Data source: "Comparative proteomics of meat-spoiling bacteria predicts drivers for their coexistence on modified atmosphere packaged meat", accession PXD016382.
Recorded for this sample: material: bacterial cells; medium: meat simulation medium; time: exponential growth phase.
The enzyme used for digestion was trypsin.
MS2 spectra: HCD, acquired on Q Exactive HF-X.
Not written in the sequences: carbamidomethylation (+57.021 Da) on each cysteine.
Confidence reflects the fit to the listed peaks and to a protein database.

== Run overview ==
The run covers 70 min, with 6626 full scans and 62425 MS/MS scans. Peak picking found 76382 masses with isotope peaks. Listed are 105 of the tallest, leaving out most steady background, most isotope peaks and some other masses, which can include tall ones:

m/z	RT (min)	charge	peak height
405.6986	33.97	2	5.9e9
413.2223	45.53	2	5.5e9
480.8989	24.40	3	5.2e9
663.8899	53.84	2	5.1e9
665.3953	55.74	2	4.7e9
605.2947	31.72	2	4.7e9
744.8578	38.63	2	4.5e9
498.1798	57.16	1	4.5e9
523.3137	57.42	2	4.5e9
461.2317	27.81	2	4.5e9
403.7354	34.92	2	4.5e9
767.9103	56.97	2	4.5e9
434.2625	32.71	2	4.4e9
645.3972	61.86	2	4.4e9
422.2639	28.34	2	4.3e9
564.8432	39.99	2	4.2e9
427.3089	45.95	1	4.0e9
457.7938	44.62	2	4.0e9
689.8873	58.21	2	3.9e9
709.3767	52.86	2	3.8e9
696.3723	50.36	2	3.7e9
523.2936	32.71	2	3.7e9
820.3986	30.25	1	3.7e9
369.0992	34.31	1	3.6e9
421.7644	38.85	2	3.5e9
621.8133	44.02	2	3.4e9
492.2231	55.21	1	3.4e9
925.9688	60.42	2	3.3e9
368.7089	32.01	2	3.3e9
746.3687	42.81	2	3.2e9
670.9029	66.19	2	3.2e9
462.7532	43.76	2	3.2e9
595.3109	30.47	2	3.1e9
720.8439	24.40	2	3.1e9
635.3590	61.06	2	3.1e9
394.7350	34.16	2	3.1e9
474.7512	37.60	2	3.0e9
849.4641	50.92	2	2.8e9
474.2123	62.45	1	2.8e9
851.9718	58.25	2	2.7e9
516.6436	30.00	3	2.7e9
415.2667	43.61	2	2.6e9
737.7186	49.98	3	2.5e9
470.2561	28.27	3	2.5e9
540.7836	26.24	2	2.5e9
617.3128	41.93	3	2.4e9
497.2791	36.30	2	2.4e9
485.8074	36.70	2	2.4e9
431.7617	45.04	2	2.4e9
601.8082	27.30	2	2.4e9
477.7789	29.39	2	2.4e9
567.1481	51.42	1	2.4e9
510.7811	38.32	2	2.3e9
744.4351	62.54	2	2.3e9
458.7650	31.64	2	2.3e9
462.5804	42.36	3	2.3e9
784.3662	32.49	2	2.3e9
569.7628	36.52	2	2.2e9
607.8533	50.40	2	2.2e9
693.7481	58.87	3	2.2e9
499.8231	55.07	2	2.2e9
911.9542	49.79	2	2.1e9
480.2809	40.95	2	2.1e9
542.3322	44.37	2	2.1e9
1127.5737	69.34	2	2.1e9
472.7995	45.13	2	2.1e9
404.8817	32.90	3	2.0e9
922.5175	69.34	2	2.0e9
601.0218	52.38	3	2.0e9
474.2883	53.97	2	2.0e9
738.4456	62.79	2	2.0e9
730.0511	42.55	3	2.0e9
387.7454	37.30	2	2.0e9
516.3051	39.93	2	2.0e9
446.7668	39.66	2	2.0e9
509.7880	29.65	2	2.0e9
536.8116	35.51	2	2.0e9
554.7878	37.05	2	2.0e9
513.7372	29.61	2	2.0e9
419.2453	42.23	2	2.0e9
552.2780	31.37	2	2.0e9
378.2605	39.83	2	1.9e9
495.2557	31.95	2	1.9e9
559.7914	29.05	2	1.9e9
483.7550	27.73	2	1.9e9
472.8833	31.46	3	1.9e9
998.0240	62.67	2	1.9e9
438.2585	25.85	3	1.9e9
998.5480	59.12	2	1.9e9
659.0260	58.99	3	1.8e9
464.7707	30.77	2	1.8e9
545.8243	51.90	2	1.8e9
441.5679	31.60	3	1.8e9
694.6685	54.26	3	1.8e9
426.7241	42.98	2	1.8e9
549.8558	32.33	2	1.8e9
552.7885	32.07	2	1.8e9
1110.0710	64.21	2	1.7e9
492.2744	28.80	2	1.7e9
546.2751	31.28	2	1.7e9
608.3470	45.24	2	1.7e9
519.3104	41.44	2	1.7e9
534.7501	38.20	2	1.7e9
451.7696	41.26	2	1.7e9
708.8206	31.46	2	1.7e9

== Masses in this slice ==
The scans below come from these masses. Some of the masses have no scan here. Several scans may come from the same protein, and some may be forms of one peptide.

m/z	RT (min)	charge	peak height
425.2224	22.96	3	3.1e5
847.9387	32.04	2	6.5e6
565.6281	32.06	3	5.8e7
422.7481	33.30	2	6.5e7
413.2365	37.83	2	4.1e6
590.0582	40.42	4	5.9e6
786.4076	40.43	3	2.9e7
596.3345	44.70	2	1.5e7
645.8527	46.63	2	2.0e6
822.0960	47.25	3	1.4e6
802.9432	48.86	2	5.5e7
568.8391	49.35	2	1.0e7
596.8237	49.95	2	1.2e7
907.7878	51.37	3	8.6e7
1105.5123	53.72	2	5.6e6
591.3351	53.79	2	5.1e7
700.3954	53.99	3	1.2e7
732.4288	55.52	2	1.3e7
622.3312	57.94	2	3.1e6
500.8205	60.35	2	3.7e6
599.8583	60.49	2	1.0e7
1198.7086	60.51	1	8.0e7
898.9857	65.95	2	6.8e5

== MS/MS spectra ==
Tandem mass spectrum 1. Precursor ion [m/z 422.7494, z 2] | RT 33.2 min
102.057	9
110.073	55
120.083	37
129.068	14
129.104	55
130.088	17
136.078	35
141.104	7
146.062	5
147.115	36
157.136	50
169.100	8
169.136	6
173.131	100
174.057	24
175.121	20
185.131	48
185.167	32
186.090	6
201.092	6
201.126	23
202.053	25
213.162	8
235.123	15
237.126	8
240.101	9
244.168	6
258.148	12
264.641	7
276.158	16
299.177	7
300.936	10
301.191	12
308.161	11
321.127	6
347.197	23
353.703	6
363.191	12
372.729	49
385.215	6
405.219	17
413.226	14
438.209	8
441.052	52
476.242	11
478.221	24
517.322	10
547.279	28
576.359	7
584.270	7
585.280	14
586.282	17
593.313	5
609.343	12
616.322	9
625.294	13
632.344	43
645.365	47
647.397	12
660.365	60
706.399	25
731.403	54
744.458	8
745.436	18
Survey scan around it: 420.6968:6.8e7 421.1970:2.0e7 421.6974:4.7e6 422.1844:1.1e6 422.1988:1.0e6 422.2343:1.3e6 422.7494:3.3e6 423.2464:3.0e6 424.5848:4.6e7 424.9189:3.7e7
Fragment assignments: 660.365 y6, 129.104 y1-H2O, 731.403 y7, 157.136 a2, 185.131 b2, 147.115 y1, 547.279 y5, 347.197 y3, 130.088 y1-NH3, 276.158 y2, 258.148 y2-H2O, 476.242 y4, 102.057 Imm-E, 385.215 int. ALAE
Suggested sequence: IALAEAEK
ID confidence: 0.99
Source protein: NAD(P)-dependent oxidoreductase (RAK27_07420, A0AAW9K541)

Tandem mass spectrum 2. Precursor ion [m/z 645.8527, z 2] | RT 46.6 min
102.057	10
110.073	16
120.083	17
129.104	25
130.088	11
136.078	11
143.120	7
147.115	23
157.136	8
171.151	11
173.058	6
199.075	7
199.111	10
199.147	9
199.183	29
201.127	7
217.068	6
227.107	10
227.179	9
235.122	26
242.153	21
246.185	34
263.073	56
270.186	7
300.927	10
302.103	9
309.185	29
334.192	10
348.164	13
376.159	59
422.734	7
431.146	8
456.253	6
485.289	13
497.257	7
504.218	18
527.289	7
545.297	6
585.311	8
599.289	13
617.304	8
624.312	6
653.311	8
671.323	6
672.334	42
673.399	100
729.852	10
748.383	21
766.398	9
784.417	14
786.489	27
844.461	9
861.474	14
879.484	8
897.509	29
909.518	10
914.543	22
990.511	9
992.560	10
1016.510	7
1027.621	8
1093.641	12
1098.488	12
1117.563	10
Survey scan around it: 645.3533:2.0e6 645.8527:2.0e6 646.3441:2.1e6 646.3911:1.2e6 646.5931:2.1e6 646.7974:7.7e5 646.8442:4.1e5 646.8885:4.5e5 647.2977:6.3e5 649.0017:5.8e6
Fragment assignments: 673.399 y7, 376.159 b3, 263.073 b2, 897.509 y9-NH3, 786.489 y8, 129.104 y1-H2O, 147.115 y1, 914.543 y9, 504.218 b4, 599.289 b5-H2O, 348.164 a3, 130.088 y1-NH3, 617.304 b5, 1027.621 y10, 199.075 b2-CH4SO, 201.127 y2-NH3, 527.289 int. PGTSLA, 456.253 int. PGTSL
Suggested sequence: M[+15.9949]DIQLPGTSLAK picked at isotope +1
ID confidence: 0.85
Close rivals: something unlisted (prob. 0.15)
Source protein: NAD(P)-dependent oxidoreductase (RAK27_07420, A0AAW9K541)

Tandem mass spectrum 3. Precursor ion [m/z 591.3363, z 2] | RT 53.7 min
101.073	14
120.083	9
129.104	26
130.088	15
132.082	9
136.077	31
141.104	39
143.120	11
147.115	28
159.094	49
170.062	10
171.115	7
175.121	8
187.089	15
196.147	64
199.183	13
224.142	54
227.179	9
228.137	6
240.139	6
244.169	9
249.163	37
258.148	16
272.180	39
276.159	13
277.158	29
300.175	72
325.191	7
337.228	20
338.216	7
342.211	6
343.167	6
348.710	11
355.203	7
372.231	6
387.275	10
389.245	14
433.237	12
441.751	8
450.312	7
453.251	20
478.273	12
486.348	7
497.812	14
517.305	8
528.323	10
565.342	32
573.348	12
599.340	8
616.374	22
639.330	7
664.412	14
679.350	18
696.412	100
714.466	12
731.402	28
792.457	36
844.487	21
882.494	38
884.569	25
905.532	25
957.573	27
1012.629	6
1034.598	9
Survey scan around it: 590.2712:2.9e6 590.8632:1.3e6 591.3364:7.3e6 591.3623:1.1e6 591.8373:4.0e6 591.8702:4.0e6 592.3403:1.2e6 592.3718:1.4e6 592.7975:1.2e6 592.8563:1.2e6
Fragment assignments: 696.412 y7, 300.175 b2, 159.094 Imm-W, 272.180 a2, 882.494 y8, 147.115 y1, 129.104 y1-H2O, 453.251 int. PAGVQ, 130.088 y1-NH3, 101.073 Imm-Q, 433.237 y8-NH3^2, 348.710 y7^2, 528.323 y5, 244.169 y2, 441.751 y8^2, 355.203 y3-NH3, 325.191 int. VQP, 372.231 y3, 228.137 int. AGV
Suggested sequence: LWWPAGVQPK
ID confidence: 0.99
Source protein: NAD(P)-dependent oxidoreductase (RAK27_07420, A0AAW9K541)

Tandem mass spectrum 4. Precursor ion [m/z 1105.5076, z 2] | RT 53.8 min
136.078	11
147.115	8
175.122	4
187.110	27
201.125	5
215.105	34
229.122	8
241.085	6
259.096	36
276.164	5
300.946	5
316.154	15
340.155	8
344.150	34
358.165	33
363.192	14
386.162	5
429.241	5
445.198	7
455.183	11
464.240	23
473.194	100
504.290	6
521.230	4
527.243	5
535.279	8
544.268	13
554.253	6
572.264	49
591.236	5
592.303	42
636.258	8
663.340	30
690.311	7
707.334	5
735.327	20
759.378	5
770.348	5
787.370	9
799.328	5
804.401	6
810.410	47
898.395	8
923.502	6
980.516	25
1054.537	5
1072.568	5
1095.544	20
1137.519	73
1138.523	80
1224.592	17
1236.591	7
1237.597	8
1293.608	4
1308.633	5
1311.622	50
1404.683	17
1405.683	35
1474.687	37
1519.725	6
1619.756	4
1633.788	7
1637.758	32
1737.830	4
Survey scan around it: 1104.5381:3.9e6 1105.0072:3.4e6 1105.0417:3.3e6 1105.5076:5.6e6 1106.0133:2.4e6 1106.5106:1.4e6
Fragment assignments: 473.194 b4, 1311.622 y13, 572.264 b5, 810.410 y8, 592.303 y6, 1474.687 y14, 259.096 int. EE, 215.105 b2, 344.150 b3, 358.165 int. VEE, 1637.758 y15, 663.340 y7, 187.110 a2, 980.516 y10, 464.240 y4, 1095.544 y11, 735.327 b6, 1224.592 y12, 316.154 a3, 363.192 y3, 544.268 a5, 136.078 Imm-Y, 455.183 b4-H2O, 535.279 y5, 898.395 b7, 229.122 int. VE, 340.155 int. VEE-H2O, 147.115 y1, 445.198 a4, 554.253 b5-H2O, 241.085 int. EE-H2O, 923.502 y9, 201.125 int. VE-CO, 707.334 a6, 1293.608 y13-H2O, 521.230 int. EEVY, 1619.756 y15-H2O
Suggested sequence: DVEEVYYSEDGIFAGATSEK picked at isotope +1
ID confidence: 0.99
Source protein: NAD(P)-dependent oxidoreductase (RAK27_07420, A0AAW9K541)

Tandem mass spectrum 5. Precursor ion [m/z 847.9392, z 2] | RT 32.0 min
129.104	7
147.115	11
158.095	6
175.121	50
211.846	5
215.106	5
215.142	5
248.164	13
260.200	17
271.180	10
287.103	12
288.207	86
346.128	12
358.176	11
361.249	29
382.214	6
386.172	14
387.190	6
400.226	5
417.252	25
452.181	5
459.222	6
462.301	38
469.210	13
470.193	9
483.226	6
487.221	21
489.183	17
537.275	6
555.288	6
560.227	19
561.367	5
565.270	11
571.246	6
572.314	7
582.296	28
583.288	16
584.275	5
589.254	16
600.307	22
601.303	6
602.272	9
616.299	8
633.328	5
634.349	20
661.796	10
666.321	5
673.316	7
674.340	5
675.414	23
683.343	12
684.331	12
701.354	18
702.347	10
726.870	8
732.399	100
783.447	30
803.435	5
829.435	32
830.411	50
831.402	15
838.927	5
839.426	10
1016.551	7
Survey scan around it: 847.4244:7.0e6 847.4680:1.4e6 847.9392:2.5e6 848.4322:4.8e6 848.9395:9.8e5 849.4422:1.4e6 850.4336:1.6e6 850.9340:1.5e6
Fragment assignments: 260.200 y2, 147.115 y1, 661.796 b13^2, 839.426 parent-NH3^2, 726.870 y14^2, 129.104 y1-H2O, 1016.551 y10, 215.142 a2, 838.927 parent-H2O^2
Suggested sequence: LENQGHGNDGTQALIK
ID confidence: 0.90
Source protein: NAD(P)-dependent oxidoreductase (RAK27_07420, A0AAW9K541)

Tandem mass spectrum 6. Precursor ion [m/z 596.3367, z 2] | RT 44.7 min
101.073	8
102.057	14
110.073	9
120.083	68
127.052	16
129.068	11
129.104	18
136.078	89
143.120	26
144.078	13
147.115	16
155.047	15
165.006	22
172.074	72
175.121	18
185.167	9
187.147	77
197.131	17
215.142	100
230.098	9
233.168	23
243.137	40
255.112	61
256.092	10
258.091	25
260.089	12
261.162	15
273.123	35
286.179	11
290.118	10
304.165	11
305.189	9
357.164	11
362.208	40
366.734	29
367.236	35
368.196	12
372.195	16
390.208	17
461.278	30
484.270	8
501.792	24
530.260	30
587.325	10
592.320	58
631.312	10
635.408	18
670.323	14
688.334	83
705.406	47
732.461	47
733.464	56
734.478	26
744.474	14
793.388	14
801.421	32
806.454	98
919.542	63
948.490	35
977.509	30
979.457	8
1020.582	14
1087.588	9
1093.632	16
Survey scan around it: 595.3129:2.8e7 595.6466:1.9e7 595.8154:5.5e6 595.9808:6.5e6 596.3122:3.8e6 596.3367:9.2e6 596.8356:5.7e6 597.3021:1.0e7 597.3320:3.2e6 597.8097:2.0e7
Fragment assignments: 806.454 y8, 172.074 b2, 919.542 y9, 255.112 b3-H2O, 592.320 y6, 705.406 y7, 362.208 y4, 273.123 b3, 461.278 y5, 501.792 y10-H2O^2, 129.104 y1-H2O, 147.115 y1, 155.047 b2-NH3, 1020.582 y10, 144.078 a2, 368.196 b4-H2O, 587.325 parent-H2O^2, 305.189 y3
Suggested sequence: NGTLTIMVGGTK
ID confidence: 0.90
Source protein: NAD(P)-dependent oxidoreductase (RAK27_07420, A0AAW9K541)
Probable co-eluting peptide: EIFLGTPEER/2 at m/z 595.81, with 175.121 y1, 243.137 b2, 304.165 y2, 390.208 b3, 530.260 y4, 631.312 y5, 688.334 y6, 801.421 y7, 948.490 y8

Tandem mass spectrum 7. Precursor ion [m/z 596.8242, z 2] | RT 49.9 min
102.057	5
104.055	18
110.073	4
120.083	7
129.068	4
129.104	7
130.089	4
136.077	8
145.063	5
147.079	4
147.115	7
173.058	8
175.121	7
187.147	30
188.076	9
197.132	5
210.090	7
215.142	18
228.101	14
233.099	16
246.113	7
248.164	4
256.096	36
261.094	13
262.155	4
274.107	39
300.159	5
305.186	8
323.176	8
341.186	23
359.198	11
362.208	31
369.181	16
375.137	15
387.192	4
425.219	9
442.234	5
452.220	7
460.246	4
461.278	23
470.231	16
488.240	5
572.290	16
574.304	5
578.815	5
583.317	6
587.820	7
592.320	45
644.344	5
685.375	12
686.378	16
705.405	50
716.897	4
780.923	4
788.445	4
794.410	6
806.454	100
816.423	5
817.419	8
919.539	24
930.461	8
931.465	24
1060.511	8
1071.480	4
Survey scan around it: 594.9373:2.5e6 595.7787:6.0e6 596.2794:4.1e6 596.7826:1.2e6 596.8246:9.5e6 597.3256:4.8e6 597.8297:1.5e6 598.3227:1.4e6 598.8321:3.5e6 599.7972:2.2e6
Against scan 6, the neutral mass is about 0.98 Da heavier. The peaks in common include that scan's y1, y3, y4, y5, y6, y7, y8 and y9.
Fragment assignments: 806.454 y8, 705.405 y7, 592.320 y6, 274.107 b3, 256.096 b3-H2O, 362.208 y4, 187.147 int. TL-CO, 919.539 y9, 461.278 y5, 215.142 int. TL, 104.055 Imm-M, 470.231 b5-H2O, 369.181 b4-H2O, 359.198 a4, 305.186 y3, 173.058 b2, 587.820 parent-H2O^2, 246.113 a3, 129.104 y1-H2O, 147.115 y1, 583.317 b6-H2O, 197.132 int. TL-H2O, 574.304 y6-H2O, 145.063 a2, 488.240 b5, 788.445 y8-H2O, 248.164 y2, 387.192 b4, 460.246 a5, 130.089 y1-NH3
Suggested sequence: N[+0.9840]GTLTIMVGGTK
ID confidence: 0.99
Source protein: NAD(P)-dependent oxidoreductase (RAK27_07420, A0AAW9K541)

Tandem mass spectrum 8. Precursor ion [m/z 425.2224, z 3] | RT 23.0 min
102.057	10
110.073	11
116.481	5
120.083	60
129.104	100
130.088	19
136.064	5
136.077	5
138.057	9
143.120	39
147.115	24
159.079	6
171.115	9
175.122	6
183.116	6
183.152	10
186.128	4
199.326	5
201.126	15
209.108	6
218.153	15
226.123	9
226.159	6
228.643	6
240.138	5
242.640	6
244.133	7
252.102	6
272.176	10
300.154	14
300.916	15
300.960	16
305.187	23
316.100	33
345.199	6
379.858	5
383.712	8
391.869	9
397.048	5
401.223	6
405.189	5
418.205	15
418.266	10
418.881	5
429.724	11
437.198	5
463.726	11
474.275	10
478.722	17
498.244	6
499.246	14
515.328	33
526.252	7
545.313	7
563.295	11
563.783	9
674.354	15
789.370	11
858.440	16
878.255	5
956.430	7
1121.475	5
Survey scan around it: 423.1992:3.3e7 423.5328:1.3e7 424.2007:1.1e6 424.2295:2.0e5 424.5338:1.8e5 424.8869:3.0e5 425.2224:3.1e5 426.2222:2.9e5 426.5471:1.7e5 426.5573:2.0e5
Fragment assignments: 129.104 y1-H2O, 120.083 Imm-F, 147.115 y1, 130.088 y1-NH3, 478.722 b8^2, 674.354 y6, 218.153 y2, 201.126 y2-NH3, 499.246 y9^2, 300.154 b5^2, 563.295 y10^2, 110.073 Imm-H, 463.726 y8^2, 102.057 Imm-E, 956.430 b8, 545.313 y5, 242.640 b4^2, 418.881 parent-H2O^3
Suggested sequence: FKAHDENNVAK picked at isotope +1
ID confidence: 0.99
Source protein: Small ribosomal subunit protein uS17 (rpsQ, A0AAW9K3Z4)

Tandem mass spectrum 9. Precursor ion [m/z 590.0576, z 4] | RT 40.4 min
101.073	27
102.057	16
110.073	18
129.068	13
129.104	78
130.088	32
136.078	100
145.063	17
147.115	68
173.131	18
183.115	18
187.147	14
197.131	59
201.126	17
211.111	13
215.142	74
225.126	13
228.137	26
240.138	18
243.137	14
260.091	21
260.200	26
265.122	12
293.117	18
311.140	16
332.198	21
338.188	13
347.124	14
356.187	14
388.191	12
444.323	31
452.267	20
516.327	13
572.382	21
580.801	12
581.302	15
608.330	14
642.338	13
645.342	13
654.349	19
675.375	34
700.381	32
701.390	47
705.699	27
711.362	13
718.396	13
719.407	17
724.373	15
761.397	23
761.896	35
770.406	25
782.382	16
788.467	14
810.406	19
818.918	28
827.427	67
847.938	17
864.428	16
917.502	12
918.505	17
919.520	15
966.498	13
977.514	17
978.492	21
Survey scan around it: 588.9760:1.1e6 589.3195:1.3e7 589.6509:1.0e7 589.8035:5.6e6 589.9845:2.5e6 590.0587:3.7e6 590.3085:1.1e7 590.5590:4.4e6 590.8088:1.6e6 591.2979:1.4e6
Fragment assignments: 136.078 Imm-Y, 129.104 y1-H2O, 215.142 a2, 147.115 y1, 130.088 y1-NH3, 444.323 y4, 705.699 y19^3, 101.073 Imm-Q, 260.200 y2, 572.382 y5, 110.073 Imm-H, 847.938 y16^2, 102.057 a1, 608.330 y17^3, 187.147 y3^2, 243.137 b2, 225.126 b2-H2O, 388.191 b3-H2O
Suggested sequence: ELYEKLENQGHGNDGTQALIK
ID confidence: 0.90
Source protein: NAD(P)-dependent oxidoreductase (RAK27_07420, A0AAW9K541)

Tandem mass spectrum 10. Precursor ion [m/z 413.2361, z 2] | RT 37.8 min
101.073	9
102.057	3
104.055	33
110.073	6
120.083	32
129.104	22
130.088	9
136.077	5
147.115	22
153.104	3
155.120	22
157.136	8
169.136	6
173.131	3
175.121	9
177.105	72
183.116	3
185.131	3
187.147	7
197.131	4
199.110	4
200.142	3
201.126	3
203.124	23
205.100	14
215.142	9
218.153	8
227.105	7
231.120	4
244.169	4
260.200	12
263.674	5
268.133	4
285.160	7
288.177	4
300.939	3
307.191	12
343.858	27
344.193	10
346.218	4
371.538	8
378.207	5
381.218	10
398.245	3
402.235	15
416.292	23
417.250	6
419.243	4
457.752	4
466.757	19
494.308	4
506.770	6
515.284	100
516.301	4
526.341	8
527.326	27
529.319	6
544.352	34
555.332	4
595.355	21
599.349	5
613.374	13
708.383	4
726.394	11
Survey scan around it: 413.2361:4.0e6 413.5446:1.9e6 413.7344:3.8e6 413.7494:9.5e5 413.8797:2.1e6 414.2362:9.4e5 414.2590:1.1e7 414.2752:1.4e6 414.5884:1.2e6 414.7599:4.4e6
Fragment assignments: 104.055 Imm-M, 203.124 a2, 129.104 y1-H2O, 147.115 y1, 595.355 y5, 726.394 y6, 381.218 y3, 130.088 y1-NH3, 218.153 y2, 136.077 Imm-Y, 708.383 y6-H2O, 494.308 y4, 231.120 b2, 200.142 y2-H2O, 201.126 y2-NH3
Suggested sequence: VMTLYAK
ID confidence: 0.95
Source protein: MarR family transcriptional regulator (RAK27_02490, A0AAW9K268)

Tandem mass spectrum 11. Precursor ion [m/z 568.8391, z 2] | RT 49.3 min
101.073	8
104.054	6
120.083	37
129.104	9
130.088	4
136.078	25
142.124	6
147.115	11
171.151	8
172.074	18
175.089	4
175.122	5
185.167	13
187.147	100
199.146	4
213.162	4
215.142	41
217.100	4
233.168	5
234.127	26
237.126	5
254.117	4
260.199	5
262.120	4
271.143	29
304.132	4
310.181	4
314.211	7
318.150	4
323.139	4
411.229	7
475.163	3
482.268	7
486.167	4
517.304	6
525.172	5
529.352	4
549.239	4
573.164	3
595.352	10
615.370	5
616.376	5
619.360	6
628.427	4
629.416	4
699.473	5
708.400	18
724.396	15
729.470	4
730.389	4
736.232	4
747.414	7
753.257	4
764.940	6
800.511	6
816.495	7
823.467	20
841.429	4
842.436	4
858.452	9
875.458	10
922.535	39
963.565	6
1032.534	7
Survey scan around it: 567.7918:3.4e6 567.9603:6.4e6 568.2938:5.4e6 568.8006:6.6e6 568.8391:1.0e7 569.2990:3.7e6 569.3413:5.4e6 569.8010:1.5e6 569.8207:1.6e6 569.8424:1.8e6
Fragment assignments: 187.147 a2, 215.142 b2, 922.535 y8, 136.078 Imm-Y, 823.467 y7, 724.396 y6, 185.167 int. IV-CO, 147.115 y1, 595.352 y5, 129.104 y1-H2O, 171.151 int. VV-CO, 314.211 b3, 482.268 y4, 411.229 y3, 310.181 y2, 213.162 int. IV, 130.088 y1-NH3, 199.146 int. VV
Suggested sequence: TIVVEIATYK
ID confidence: 0.99
Source protein: Small ribosomal subunit protein uS17 (rpsQ, A0AAW9K3Z4)

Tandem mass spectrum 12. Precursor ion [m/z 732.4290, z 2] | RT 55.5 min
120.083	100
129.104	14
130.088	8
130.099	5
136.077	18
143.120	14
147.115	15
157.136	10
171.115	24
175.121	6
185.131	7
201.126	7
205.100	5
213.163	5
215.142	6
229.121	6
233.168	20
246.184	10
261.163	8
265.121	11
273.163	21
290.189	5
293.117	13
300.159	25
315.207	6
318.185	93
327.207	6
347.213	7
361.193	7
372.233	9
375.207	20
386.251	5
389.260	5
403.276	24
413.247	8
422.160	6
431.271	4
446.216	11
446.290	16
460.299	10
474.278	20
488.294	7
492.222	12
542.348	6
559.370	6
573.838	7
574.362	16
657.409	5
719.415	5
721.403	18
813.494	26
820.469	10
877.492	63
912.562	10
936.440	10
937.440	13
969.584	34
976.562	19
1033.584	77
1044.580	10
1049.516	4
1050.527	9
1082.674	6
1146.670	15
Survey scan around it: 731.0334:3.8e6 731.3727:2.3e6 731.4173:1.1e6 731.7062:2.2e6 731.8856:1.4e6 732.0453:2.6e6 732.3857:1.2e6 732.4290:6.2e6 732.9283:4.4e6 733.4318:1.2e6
Fragment assignments: 120.083 Imm-F, 318.185 b3, 1033.584 y11, 877.492 y9, 969.584 y11-CH4SO, 813.494 y9-CH4SO, 403.276 a4, 171.115 b2, 375.207 int. GFIG, 233.168 int. FI-CO, 976.562 y10, 721.403 y7, 574.362 y6, 1146.670 y12, 147.115 y1, 129.104 y1-H2O, 143.120 a2, 246.184 y2, 912.562 y10-CH4SO, 460.299 a5, 820.469 y8, 261.163 int. FI, 130.088 y1-NH3, 201.126 int. SI, 488.294 b5, 573.838 y12^2, 327.207 int. IGVG, 1082.674 y12-CH4SO, 290.189 a3, 205.100 int. GF, 213.163 int. IV, 431.271 b4
Suggested sequence: IGFIGVGVM[+15.9949]GASIVK
ID confidence: 0.99
Source protein: NAD(P)-dependent oxidoreductase (RAK27_07420, A0AAW9K541)

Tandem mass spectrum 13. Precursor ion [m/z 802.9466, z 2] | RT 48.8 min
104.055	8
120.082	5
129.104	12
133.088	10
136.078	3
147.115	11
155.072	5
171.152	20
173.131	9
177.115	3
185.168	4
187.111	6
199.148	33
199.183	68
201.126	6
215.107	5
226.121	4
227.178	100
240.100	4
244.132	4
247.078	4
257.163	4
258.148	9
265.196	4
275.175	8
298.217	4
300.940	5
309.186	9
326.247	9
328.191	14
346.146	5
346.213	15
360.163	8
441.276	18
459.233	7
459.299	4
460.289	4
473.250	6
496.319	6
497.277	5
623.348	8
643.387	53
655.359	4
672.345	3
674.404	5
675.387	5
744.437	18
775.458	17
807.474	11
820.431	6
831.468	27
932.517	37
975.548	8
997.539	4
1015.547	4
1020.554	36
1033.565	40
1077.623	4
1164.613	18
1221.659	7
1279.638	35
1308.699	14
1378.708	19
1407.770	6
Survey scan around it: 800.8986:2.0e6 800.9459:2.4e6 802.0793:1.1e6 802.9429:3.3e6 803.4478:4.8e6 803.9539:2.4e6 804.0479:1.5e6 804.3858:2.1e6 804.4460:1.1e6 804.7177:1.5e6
Fragment assignments: 227.178 b2, 199.183 a2, 643.387 y6, 1033.565 y10, 932.517 y9, 1279.638 y12, 831.468 y8, 1378.708 y13, 441.276 b4, 1164.613 y11, 744.437 y7, 346.213 y3, 328.191 int. LVD, 129.104 y1-H2O, 147.115 y1, 326.247 b3, 173.131 int. SL-CO, 258.148 y2-NH3, 275.175 y2, 104.055 Imm-M, 459.233 int. LVDM, 187.111 int. VD-CO, 201.126 int. SL, 346.146 int. VDM, 215.107 int. VD, 497.277 int. PSLAQ, 257.163 y2-H2O, 459.299 y4, 247.078 int. DM, 1015.547 y10-H2O, 655.359 b6-H2O
Suggested sequence: ILVDMTTSTPSLAQK
ID confidence: 0.99
Source protein: NAD(P)-dependent oxidoreductase (RAK27_07420, A0AAW9K541)

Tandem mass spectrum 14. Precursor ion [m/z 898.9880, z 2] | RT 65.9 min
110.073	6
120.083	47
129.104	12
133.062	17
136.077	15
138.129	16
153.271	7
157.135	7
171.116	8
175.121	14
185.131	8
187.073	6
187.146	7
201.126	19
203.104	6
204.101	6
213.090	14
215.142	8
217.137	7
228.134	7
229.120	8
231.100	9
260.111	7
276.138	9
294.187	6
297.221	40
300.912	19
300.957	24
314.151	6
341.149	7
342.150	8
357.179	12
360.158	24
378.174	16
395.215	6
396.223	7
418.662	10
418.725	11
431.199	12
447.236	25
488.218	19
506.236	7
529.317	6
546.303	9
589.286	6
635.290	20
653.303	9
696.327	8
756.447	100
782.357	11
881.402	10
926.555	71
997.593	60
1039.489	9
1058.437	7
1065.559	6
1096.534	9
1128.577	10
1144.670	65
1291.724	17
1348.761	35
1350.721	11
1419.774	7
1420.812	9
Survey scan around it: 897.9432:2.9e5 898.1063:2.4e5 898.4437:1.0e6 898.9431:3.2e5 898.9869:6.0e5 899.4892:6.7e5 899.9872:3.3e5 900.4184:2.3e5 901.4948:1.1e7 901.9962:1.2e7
Fragment assignments: 756.447 y7, 926.555 y9, 1144.670 y11, 997.593 y10, 120.083 Imm-F, 1348.761 y13, 447.236 y4, 360.158 b3-H2O, 635.290 b6-H2O, 488.218 b5-H2O, 1291.724 y12, 378.174 b3, 213.090 b2-H2O, 175.121 y1, 431.199 b4-H2O, 782.357 b7-H2O, 1350.721 b13, 231.100 b2, 546.303 y5, 276.138 int. FAG, 653.303 b6, 171.116 int. GL, 1419.774 y14, 506.236 b5, 203.104 a2
Suggested sequence: ETFAGFFAGLPLVSANR
ID confidence: 0.90
Source protein: L,D-transpeptidase family protein (RAK27_04650, A0AAW9JND1)

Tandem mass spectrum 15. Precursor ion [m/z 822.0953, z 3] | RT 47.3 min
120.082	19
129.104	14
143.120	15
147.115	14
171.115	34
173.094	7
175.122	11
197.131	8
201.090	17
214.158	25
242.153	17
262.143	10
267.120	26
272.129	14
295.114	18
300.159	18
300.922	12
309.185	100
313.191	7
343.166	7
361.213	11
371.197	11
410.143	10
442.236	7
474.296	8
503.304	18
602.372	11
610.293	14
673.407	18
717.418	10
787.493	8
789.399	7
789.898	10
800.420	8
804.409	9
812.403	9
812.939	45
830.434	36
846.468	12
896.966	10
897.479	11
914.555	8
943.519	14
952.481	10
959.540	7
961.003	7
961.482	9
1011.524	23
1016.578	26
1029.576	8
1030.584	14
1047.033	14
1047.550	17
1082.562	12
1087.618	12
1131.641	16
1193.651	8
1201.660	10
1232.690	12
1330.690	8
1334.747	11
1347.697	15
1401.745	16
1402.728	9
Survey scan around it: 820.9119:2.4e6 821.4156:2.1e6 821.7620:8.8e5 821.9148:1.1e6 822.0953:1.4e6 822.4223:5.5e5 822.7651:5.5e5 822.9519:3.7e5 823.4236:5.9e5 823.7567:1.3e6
Fragment assignments: 830.434 y8, 171.115 b2, 1011.524 y18^2, 300.159 b3, 143.120 a2, 272.129 int. AEA, 943.519 y9, 1047.033 y19^2, 147.115 y1, 129.104 y1-H2O, 1082.562 y20^2, 371.197 b4, 952.481 y17-NH3^2, 896.966 y16^2, 961.003 y17^2, 442.236 b5, 343.166 int. AEAA
Suggested sequence: VAEAATQENENIHLLPGDITAEK picked at isotope +1
ID confidence: 0.90
Source protein: Iron-containing alcohol dehydrogenase family protein (RAK27_03420, A0AAW9JQE3)

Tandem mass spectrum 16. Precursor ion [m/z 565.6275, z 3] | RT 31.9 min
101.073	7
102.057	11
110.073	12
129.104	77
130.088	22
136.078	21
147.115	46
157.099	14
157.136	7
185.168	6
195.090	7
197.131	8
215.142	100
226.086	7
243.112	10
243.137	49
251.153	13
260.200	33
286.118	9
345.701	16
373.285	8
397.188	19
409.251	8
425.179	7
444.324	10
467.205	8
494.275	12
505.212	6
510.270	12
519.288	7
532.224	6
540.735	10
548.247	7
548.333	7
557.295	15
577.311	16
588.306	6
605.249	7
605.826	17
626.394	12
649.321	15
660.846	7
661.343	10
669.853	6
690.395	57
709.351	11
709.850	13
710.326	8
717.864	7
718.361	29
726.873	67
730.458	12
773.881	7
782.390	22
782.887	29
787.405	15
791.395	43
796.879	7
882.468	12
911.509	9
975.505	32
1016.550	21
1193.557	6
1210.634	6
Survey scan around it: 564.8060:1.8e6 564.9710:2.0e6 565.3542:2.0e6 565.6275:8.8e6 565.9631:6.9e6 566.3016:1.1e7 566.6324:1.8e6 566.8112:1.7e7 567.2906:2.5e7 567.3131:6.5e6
The same neutral mass as scan 5, at another charge and at about the same time. Shared peaks include scan 5's y1, y2, y10 and y14^2.
Fragment assignments: 215.142 a2, 129.104 y1-H2O, 726.873 y14^2, 243.137 b2, 147.115 y1, 791.395 y15^2, 260.200 y2, 718.361 y14-NH3^2, 782.887 y15-NH3^2, 130.088 y1-NH3, 782.390 y15-H2O^2, 1016.550 y10, 605.826 y12^2, 577.311 y11^2, 110.073 Imm-H, 730.458 y7, 102.057 Imm-E, 661.343 y13-NH3^2, 243.112 int. NQ, 444.324 y4, 373.285 y3, 195.090 int. GH, 717.864 y14-H2O^2, 101.073 Imm-Q, 660.846 y13-H2O^2, 1210.634 y12, 669.853 y13^2
Suggested sequence: LENQGHGNDGTQALIK
ID confidence: 0.99
Source protein: NAD(P)-dependent oxidoreductase (RAK27_07420, A0AAW9K541)

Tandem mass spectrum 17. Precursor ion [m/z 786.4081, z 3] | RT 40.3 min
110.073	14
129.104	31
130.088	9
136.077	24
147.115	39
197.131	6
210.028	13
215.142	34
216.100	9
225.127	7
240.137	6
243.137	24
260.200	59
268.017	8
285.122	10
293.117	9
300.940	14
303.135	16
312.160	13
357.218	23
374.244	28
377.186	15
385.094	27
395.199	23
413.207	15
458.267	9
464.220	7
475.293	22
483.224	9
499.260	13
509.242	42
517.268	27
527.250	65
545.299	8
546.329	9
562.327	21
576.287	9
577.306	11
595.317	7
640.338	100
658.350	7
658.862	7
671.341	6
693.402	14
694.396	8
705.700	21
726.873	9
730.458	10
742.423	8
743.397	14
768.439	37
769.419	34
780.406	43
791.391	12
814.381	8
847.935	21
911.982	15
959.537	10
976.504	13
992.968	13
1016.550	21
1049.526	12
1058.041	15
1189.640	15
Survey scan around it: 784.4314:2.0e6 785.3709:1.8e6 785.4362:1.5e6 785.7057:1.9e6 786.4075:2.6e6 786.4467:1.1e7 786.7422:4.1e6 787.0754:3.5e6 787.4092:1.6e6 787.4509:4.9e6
Same neutral mass as scan 9, in a different charge state and at about the same time. The peaks in common include scan 9's b2, y1, y2, y16^2 and y19^3.
Fragment assignments: 260.200 y2, 780.406 parent-H2O^3, 147.115 y1, 215.142 a2, 129.104 y1-H2O, 136.077 Imm-Y, 243.137 b2, 357.218 y7-NH3^2, 847.935 y16^2, 705.700 y19^3, 1016.550 y10, 1058.041 y19^2, 911.982 y17^2, 110.073 Imm-H, 976.504 y18^2, 992.968 b18^2, 791.391 y15^2, 1049.526 y19-NH3^2, 577.306 y11^2, 730.458 y7, 959.537 y9, 130.088 y1-NH3, 726.873 y14^2, 814.381 b14^2, 225.127 b2-H2O, 671.341 b11^2
Suggested sequence: ELYEKLENQGHGNDGTQALIK
ID confidence: 0.99
Source protein: NAD(P)-dependent oxidoreductase (RAK27_07420, A0AAW9K541)

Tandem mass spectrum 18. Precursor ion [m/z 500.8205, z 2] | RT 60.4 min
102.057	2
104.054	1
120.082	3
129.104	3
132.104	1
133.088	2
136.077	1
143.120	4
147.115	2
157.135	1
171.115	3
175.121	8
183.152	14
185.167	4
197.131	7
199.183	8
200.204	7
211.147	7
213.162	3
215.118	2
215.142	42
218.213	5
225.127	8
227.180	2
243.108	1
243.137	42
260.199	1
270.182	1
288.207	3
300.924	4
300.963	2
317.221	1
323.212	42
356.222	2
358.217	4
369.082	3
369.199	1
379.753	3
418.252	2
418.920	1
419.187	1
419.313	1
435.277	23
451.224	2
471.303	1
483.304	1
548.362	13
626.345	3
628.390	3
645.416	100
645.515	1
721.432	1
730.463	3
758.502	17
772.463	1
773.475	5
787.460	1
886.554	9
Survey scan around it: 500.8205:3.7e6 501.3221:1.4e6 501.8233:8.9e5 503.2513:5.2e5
Fragment assignments: 645.416 y5, 215.142 a2, 323.212 y5^2, 243.137 b2, 435.277 y3, 758.502 y6, 183.152 int. LP-CO, 548.362 y4, 175.121 y1, 225.127 b2-H2O, 199.183 int. LL-CO, 211.147 int. LP, 358.217 int. PIF, 120.082 Imm-F, 379.753 y6^2, 628.390 y5-NH3, 288.207 y2, 418.252 y3-NH3, 102.057 a1, 227.180 int. LL, 356.222 b3, 471.303 int. LPIF
Suggested sequence: ELLPIFIR
ID confidence: 0.99
Source protein: Gluconokinase (gntK, A0AAW9K2P6)

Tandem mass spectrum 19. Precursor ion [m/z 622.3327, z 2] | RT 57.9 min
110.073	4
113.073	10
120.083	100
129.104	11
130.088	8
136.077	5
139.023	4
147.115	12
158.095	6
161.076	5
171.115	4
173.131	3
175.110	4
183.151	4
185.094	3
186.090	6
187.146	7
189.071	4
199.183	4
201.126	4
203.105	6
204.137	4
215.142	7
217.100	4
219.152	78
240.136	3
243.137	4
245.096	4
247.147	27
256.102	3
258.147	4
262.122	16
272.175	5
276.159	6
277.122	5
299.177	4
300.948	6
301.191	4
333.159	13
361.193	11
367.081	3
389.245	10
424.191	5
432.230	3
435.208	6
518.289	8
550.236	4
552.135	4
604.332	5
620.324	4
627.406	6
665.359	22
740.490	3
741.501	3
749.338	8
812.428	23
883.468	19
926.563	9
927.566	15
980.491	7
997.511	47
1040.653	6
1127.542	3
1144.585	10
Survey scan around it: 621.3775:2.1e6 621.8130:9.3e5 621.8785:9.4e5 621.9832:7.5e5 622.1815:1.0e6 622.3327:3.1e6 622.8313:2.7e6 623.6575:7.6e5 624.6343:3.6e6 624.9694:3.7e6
Fragment assignments: 120.083 Imm-F, 219.152 a2, 997.511 y8, 247.147 b2, 812.428 y6, 665.359 y5, 883.468 y7, 262.122 int. FN, 333.159 int. FNA, 147.115 y1, 129.104 y1-H2O, 361.193 b3, 389.245 y3, 1144.585 y9, 518.289 y4, 130.088 y1-NH3, 215.142 int. EL-CO, 980.491 y8-NH3, 186.090 int. NA, 276.159 y2, 158.095 int. NA-CO, 277.122 int. FE, 424.191 int. FFE, 258.147 y2-H2O, 243.137 int. EL, 432.230 b4
Suggested sequence: VFNAFFELEK
ID confidence: 0.99
Source protein: Iron-containing alcohol dehydrogenase family protein (RAK27_03420, A0AAW9JQE3)

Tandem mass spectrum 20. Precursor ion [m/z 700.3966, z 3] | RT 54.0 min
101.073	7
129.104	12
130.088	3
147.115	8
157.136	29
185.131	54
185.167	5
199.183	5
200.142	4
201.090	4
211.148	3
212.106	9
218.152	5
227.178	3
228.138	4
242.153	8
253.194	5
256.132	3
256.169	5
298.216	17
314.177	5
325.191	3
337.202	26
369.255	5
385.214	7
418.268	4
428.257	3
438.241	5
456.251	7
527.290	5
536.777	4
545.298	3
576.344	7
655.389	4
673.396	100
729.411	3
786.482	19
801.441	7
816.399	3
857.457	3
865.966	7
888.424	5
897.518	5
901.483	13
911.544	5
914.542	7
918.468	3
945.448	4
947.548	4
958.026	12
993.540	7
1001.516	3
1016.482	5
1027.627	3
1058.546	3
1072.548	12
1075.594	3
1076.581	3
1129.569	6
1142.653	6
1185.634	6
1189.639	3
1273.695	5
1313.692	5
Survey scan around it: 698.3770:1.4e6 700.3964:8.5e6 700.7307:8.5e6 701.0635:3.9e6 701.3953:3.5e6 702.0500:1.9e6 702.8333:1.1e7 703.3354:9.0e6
Fragment assignments: 673.396 y7, 185.131 b2, 157.136 a2, 337.202 y7^2, 786.482 y8, 298.216 b3, 901.483 y17^2, 129.104 y1-H2O, 958.026 y18^2, 1072.548 b10, 242.153 int. IQ, 147.115 y1, 576.344 y6, 101.073 Imm-Q, 914.542 y9, 865.966 y16^2, 456.251 int. PGTSL, 385.214 int. ALAE, 993.540 y19^2, 801.441 y15^2, 1142.653 y11, 1185.634 b11, 1273.695 y12, 527.290 int. PGTSLA, 1313.692 b12, 897.518 y9-NH3, 218.152 y2, 256.169 int. ALA, 314.177 int. LAE, 369.255 b4, 655.389 y7-H2O, 201.090 int. AE, 200.142 y2-H2O, 536.777 b10^2, 418.268 y4, 857.457 y16-NH3^2, 256.132 int. PGT, 211.148 int. LP, 130.088 y1-NH3, 1027.627 y10
Suggested sequence: IALAEAEKMDIQLPGTSLAK
ID confidence: 0.99
Source protein: NAD(P)-dependent oxidoreductase (RAK27_07420, A0AAW9K541)

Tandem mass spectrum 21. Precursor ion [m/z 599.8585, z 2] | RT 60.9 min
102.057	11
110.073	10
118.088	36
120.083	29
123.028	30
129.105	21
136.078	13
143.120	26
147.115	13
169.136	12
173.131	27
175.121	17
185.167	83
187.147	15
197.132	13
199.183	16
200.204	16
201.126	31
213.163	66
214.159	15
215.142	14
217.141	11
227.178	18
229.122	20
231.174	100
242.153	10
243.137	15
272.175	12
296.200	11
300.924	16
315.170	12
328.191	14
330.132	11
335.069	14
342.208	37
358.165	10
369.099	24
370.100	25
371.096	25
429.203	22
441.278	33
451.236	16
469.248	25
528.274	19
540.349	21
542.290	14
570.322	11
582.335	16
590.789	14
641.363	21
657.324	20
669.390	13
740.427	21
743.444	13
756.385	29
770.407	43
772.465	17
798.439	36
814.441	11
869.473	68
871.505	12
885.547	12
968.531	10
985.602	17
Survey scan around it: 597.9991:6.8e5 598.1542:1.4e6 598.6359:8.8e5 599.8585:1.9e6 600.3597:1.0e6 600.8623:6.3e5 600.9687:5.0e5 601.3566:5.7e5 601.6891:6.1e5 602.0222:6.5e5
Fragment assignments: 231.174 y2, 185.167 a2, 869.473 b8, 213.163 b2, 342.208 b3, 798.439 b7, 118.088 y1, 441.278 b4, 429.203 int. VEEA, 540.349 b5, 740.427 y7-H2O, 641.363 y6-H2O, 328.191 int. VEV, 669.390 b6, 330.132 int. EEA, 102.057 Imm-E, 358.165 int. VEE
Suggested sequence: LVEVVEEAVIV
ID confidence: 0.99
Source protein: Small ribosomal subunit protein uS17 (rpsQ, A0AAW9K3Z4)

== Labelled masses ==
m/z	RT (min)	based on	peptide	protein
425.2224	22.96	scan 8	FKAHDENNVAK picked at isotope +1	rpsQ
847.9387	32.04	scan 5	LENQGHGNDGTQALIK	NAD(P)-dependent oxidoreductase (A0AAW9K541)
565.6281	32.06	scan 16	LENQGHGNDGTQALIK	NAD(P)-dependent oxidoreductase (A0AAW9K541)
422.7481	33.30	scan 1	IALAEAEK	NAD(P)-dependent oxidoreductase (A0AAW9K541)
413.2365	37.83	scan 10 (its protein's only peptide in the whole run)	VMTLYAK	MarR family transcriptional regulator (A0AAW9K268) (rests on one peptide)
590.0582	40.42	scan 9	ELYEKLENQGHGNDGTQALIK	NAD(P)-dependent oxidoreductase (A0AAW9K541)
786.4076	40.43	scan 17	ELYEKLENQGHGNDGTQALIK	NAD(P)-dependent oxidoreductase (A0AAW9K541)
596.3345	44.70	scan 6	NGTLTIMVGGTK	NAD(P)-dependent oxidoreductase (A0AAW9K541)
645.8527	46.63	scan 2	M[+15.9949]DIQLPGTSLAK picked at isotope +1	NAD(P)-dependent oxidoreductase (A0AAW9K541)
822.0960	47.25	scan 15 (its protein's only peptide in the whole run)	VAEAATQENENIHLLPGDITAEK picked at isotope +1	Iron-containing alcohol dehydrogenase family protein (A0AAW9JQE3) (rests on one peptide)
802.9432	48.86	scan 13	ILVDMTTSTPSLAQK	NAD(P)-dependent oxidoreductase (A0AAW9K541)
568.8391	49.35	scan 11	TIVVEIATYK	rpsQ
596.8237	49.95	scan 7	N[+0.9840]GTLTIMVGGTK	NAD(P)-dependent oxidoreductase (A0AAW9K541)
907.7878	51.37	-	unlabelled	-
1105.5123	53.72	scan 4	DVEEVYYSEDGIFAGATSEK picked at isotope +1	NAD(P)-dependent oxidoreductase (A0AAW9K541)
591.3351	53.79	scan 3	LWWPAGVQPK	NAD(P)-dependent oxidoreductase (A0AAW9K541)
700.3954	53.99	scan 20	IALAEAEKMDIQLPGTSLAK	NAD(P)-dependent oxidoreductase (A0AAW9K541)
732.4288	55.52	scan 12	IGFIGVGVM[+15.9949]GASIVK	NAD(P)-dependent oxidoreductase (A0AAW9K541)
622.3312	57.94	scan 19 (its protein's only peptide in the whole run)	VFNAFFELEK	Iron-containing alcohol dehydrogenase family protein (A0AAW9JQE3) (rests on one peptide)
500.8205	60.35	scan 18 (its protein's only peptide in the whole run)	ELLPIFIR	gntK (rests on one peptide)
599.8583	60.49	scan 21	LVEVVEEAVIV	rpsQ
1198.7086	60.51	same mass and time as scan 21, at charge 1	LVEVVEEAVIV	rpsQ
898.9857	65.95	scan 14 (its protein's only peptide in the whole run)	ETFAGFFAGLPLVSANR	L,D-transpeptidase family protein (A0AAW9JND1) (rests on one peptide)

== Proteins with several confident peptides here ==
- Scans 1, 2, 3, 4, 5, 6, 7, 9, 12, 13, 16, 17 and 20: 10 peptides of NAD(P)-dependent oxidoreductase (RAK27_07420, A0AAW9K541). These scans cover residues 6-20, 72-106, 132-143 and 245-295 of its 297 residues.
- Scans 8, 11 and 21: 3 peptides of Small ribosomal subunit protein uS17 (rpsQ, A0AAW9K3Z4). These scans cover residues 23-32, 47-57 and 78-88 of its 88 residues.
- Scans 15 and 19: 2 peptides of Iron-containing alcohol dehydrogenase family protein (RAK27_03420, A0AAW9JQE3). These scans cover residues 326-358 of its 363 residues.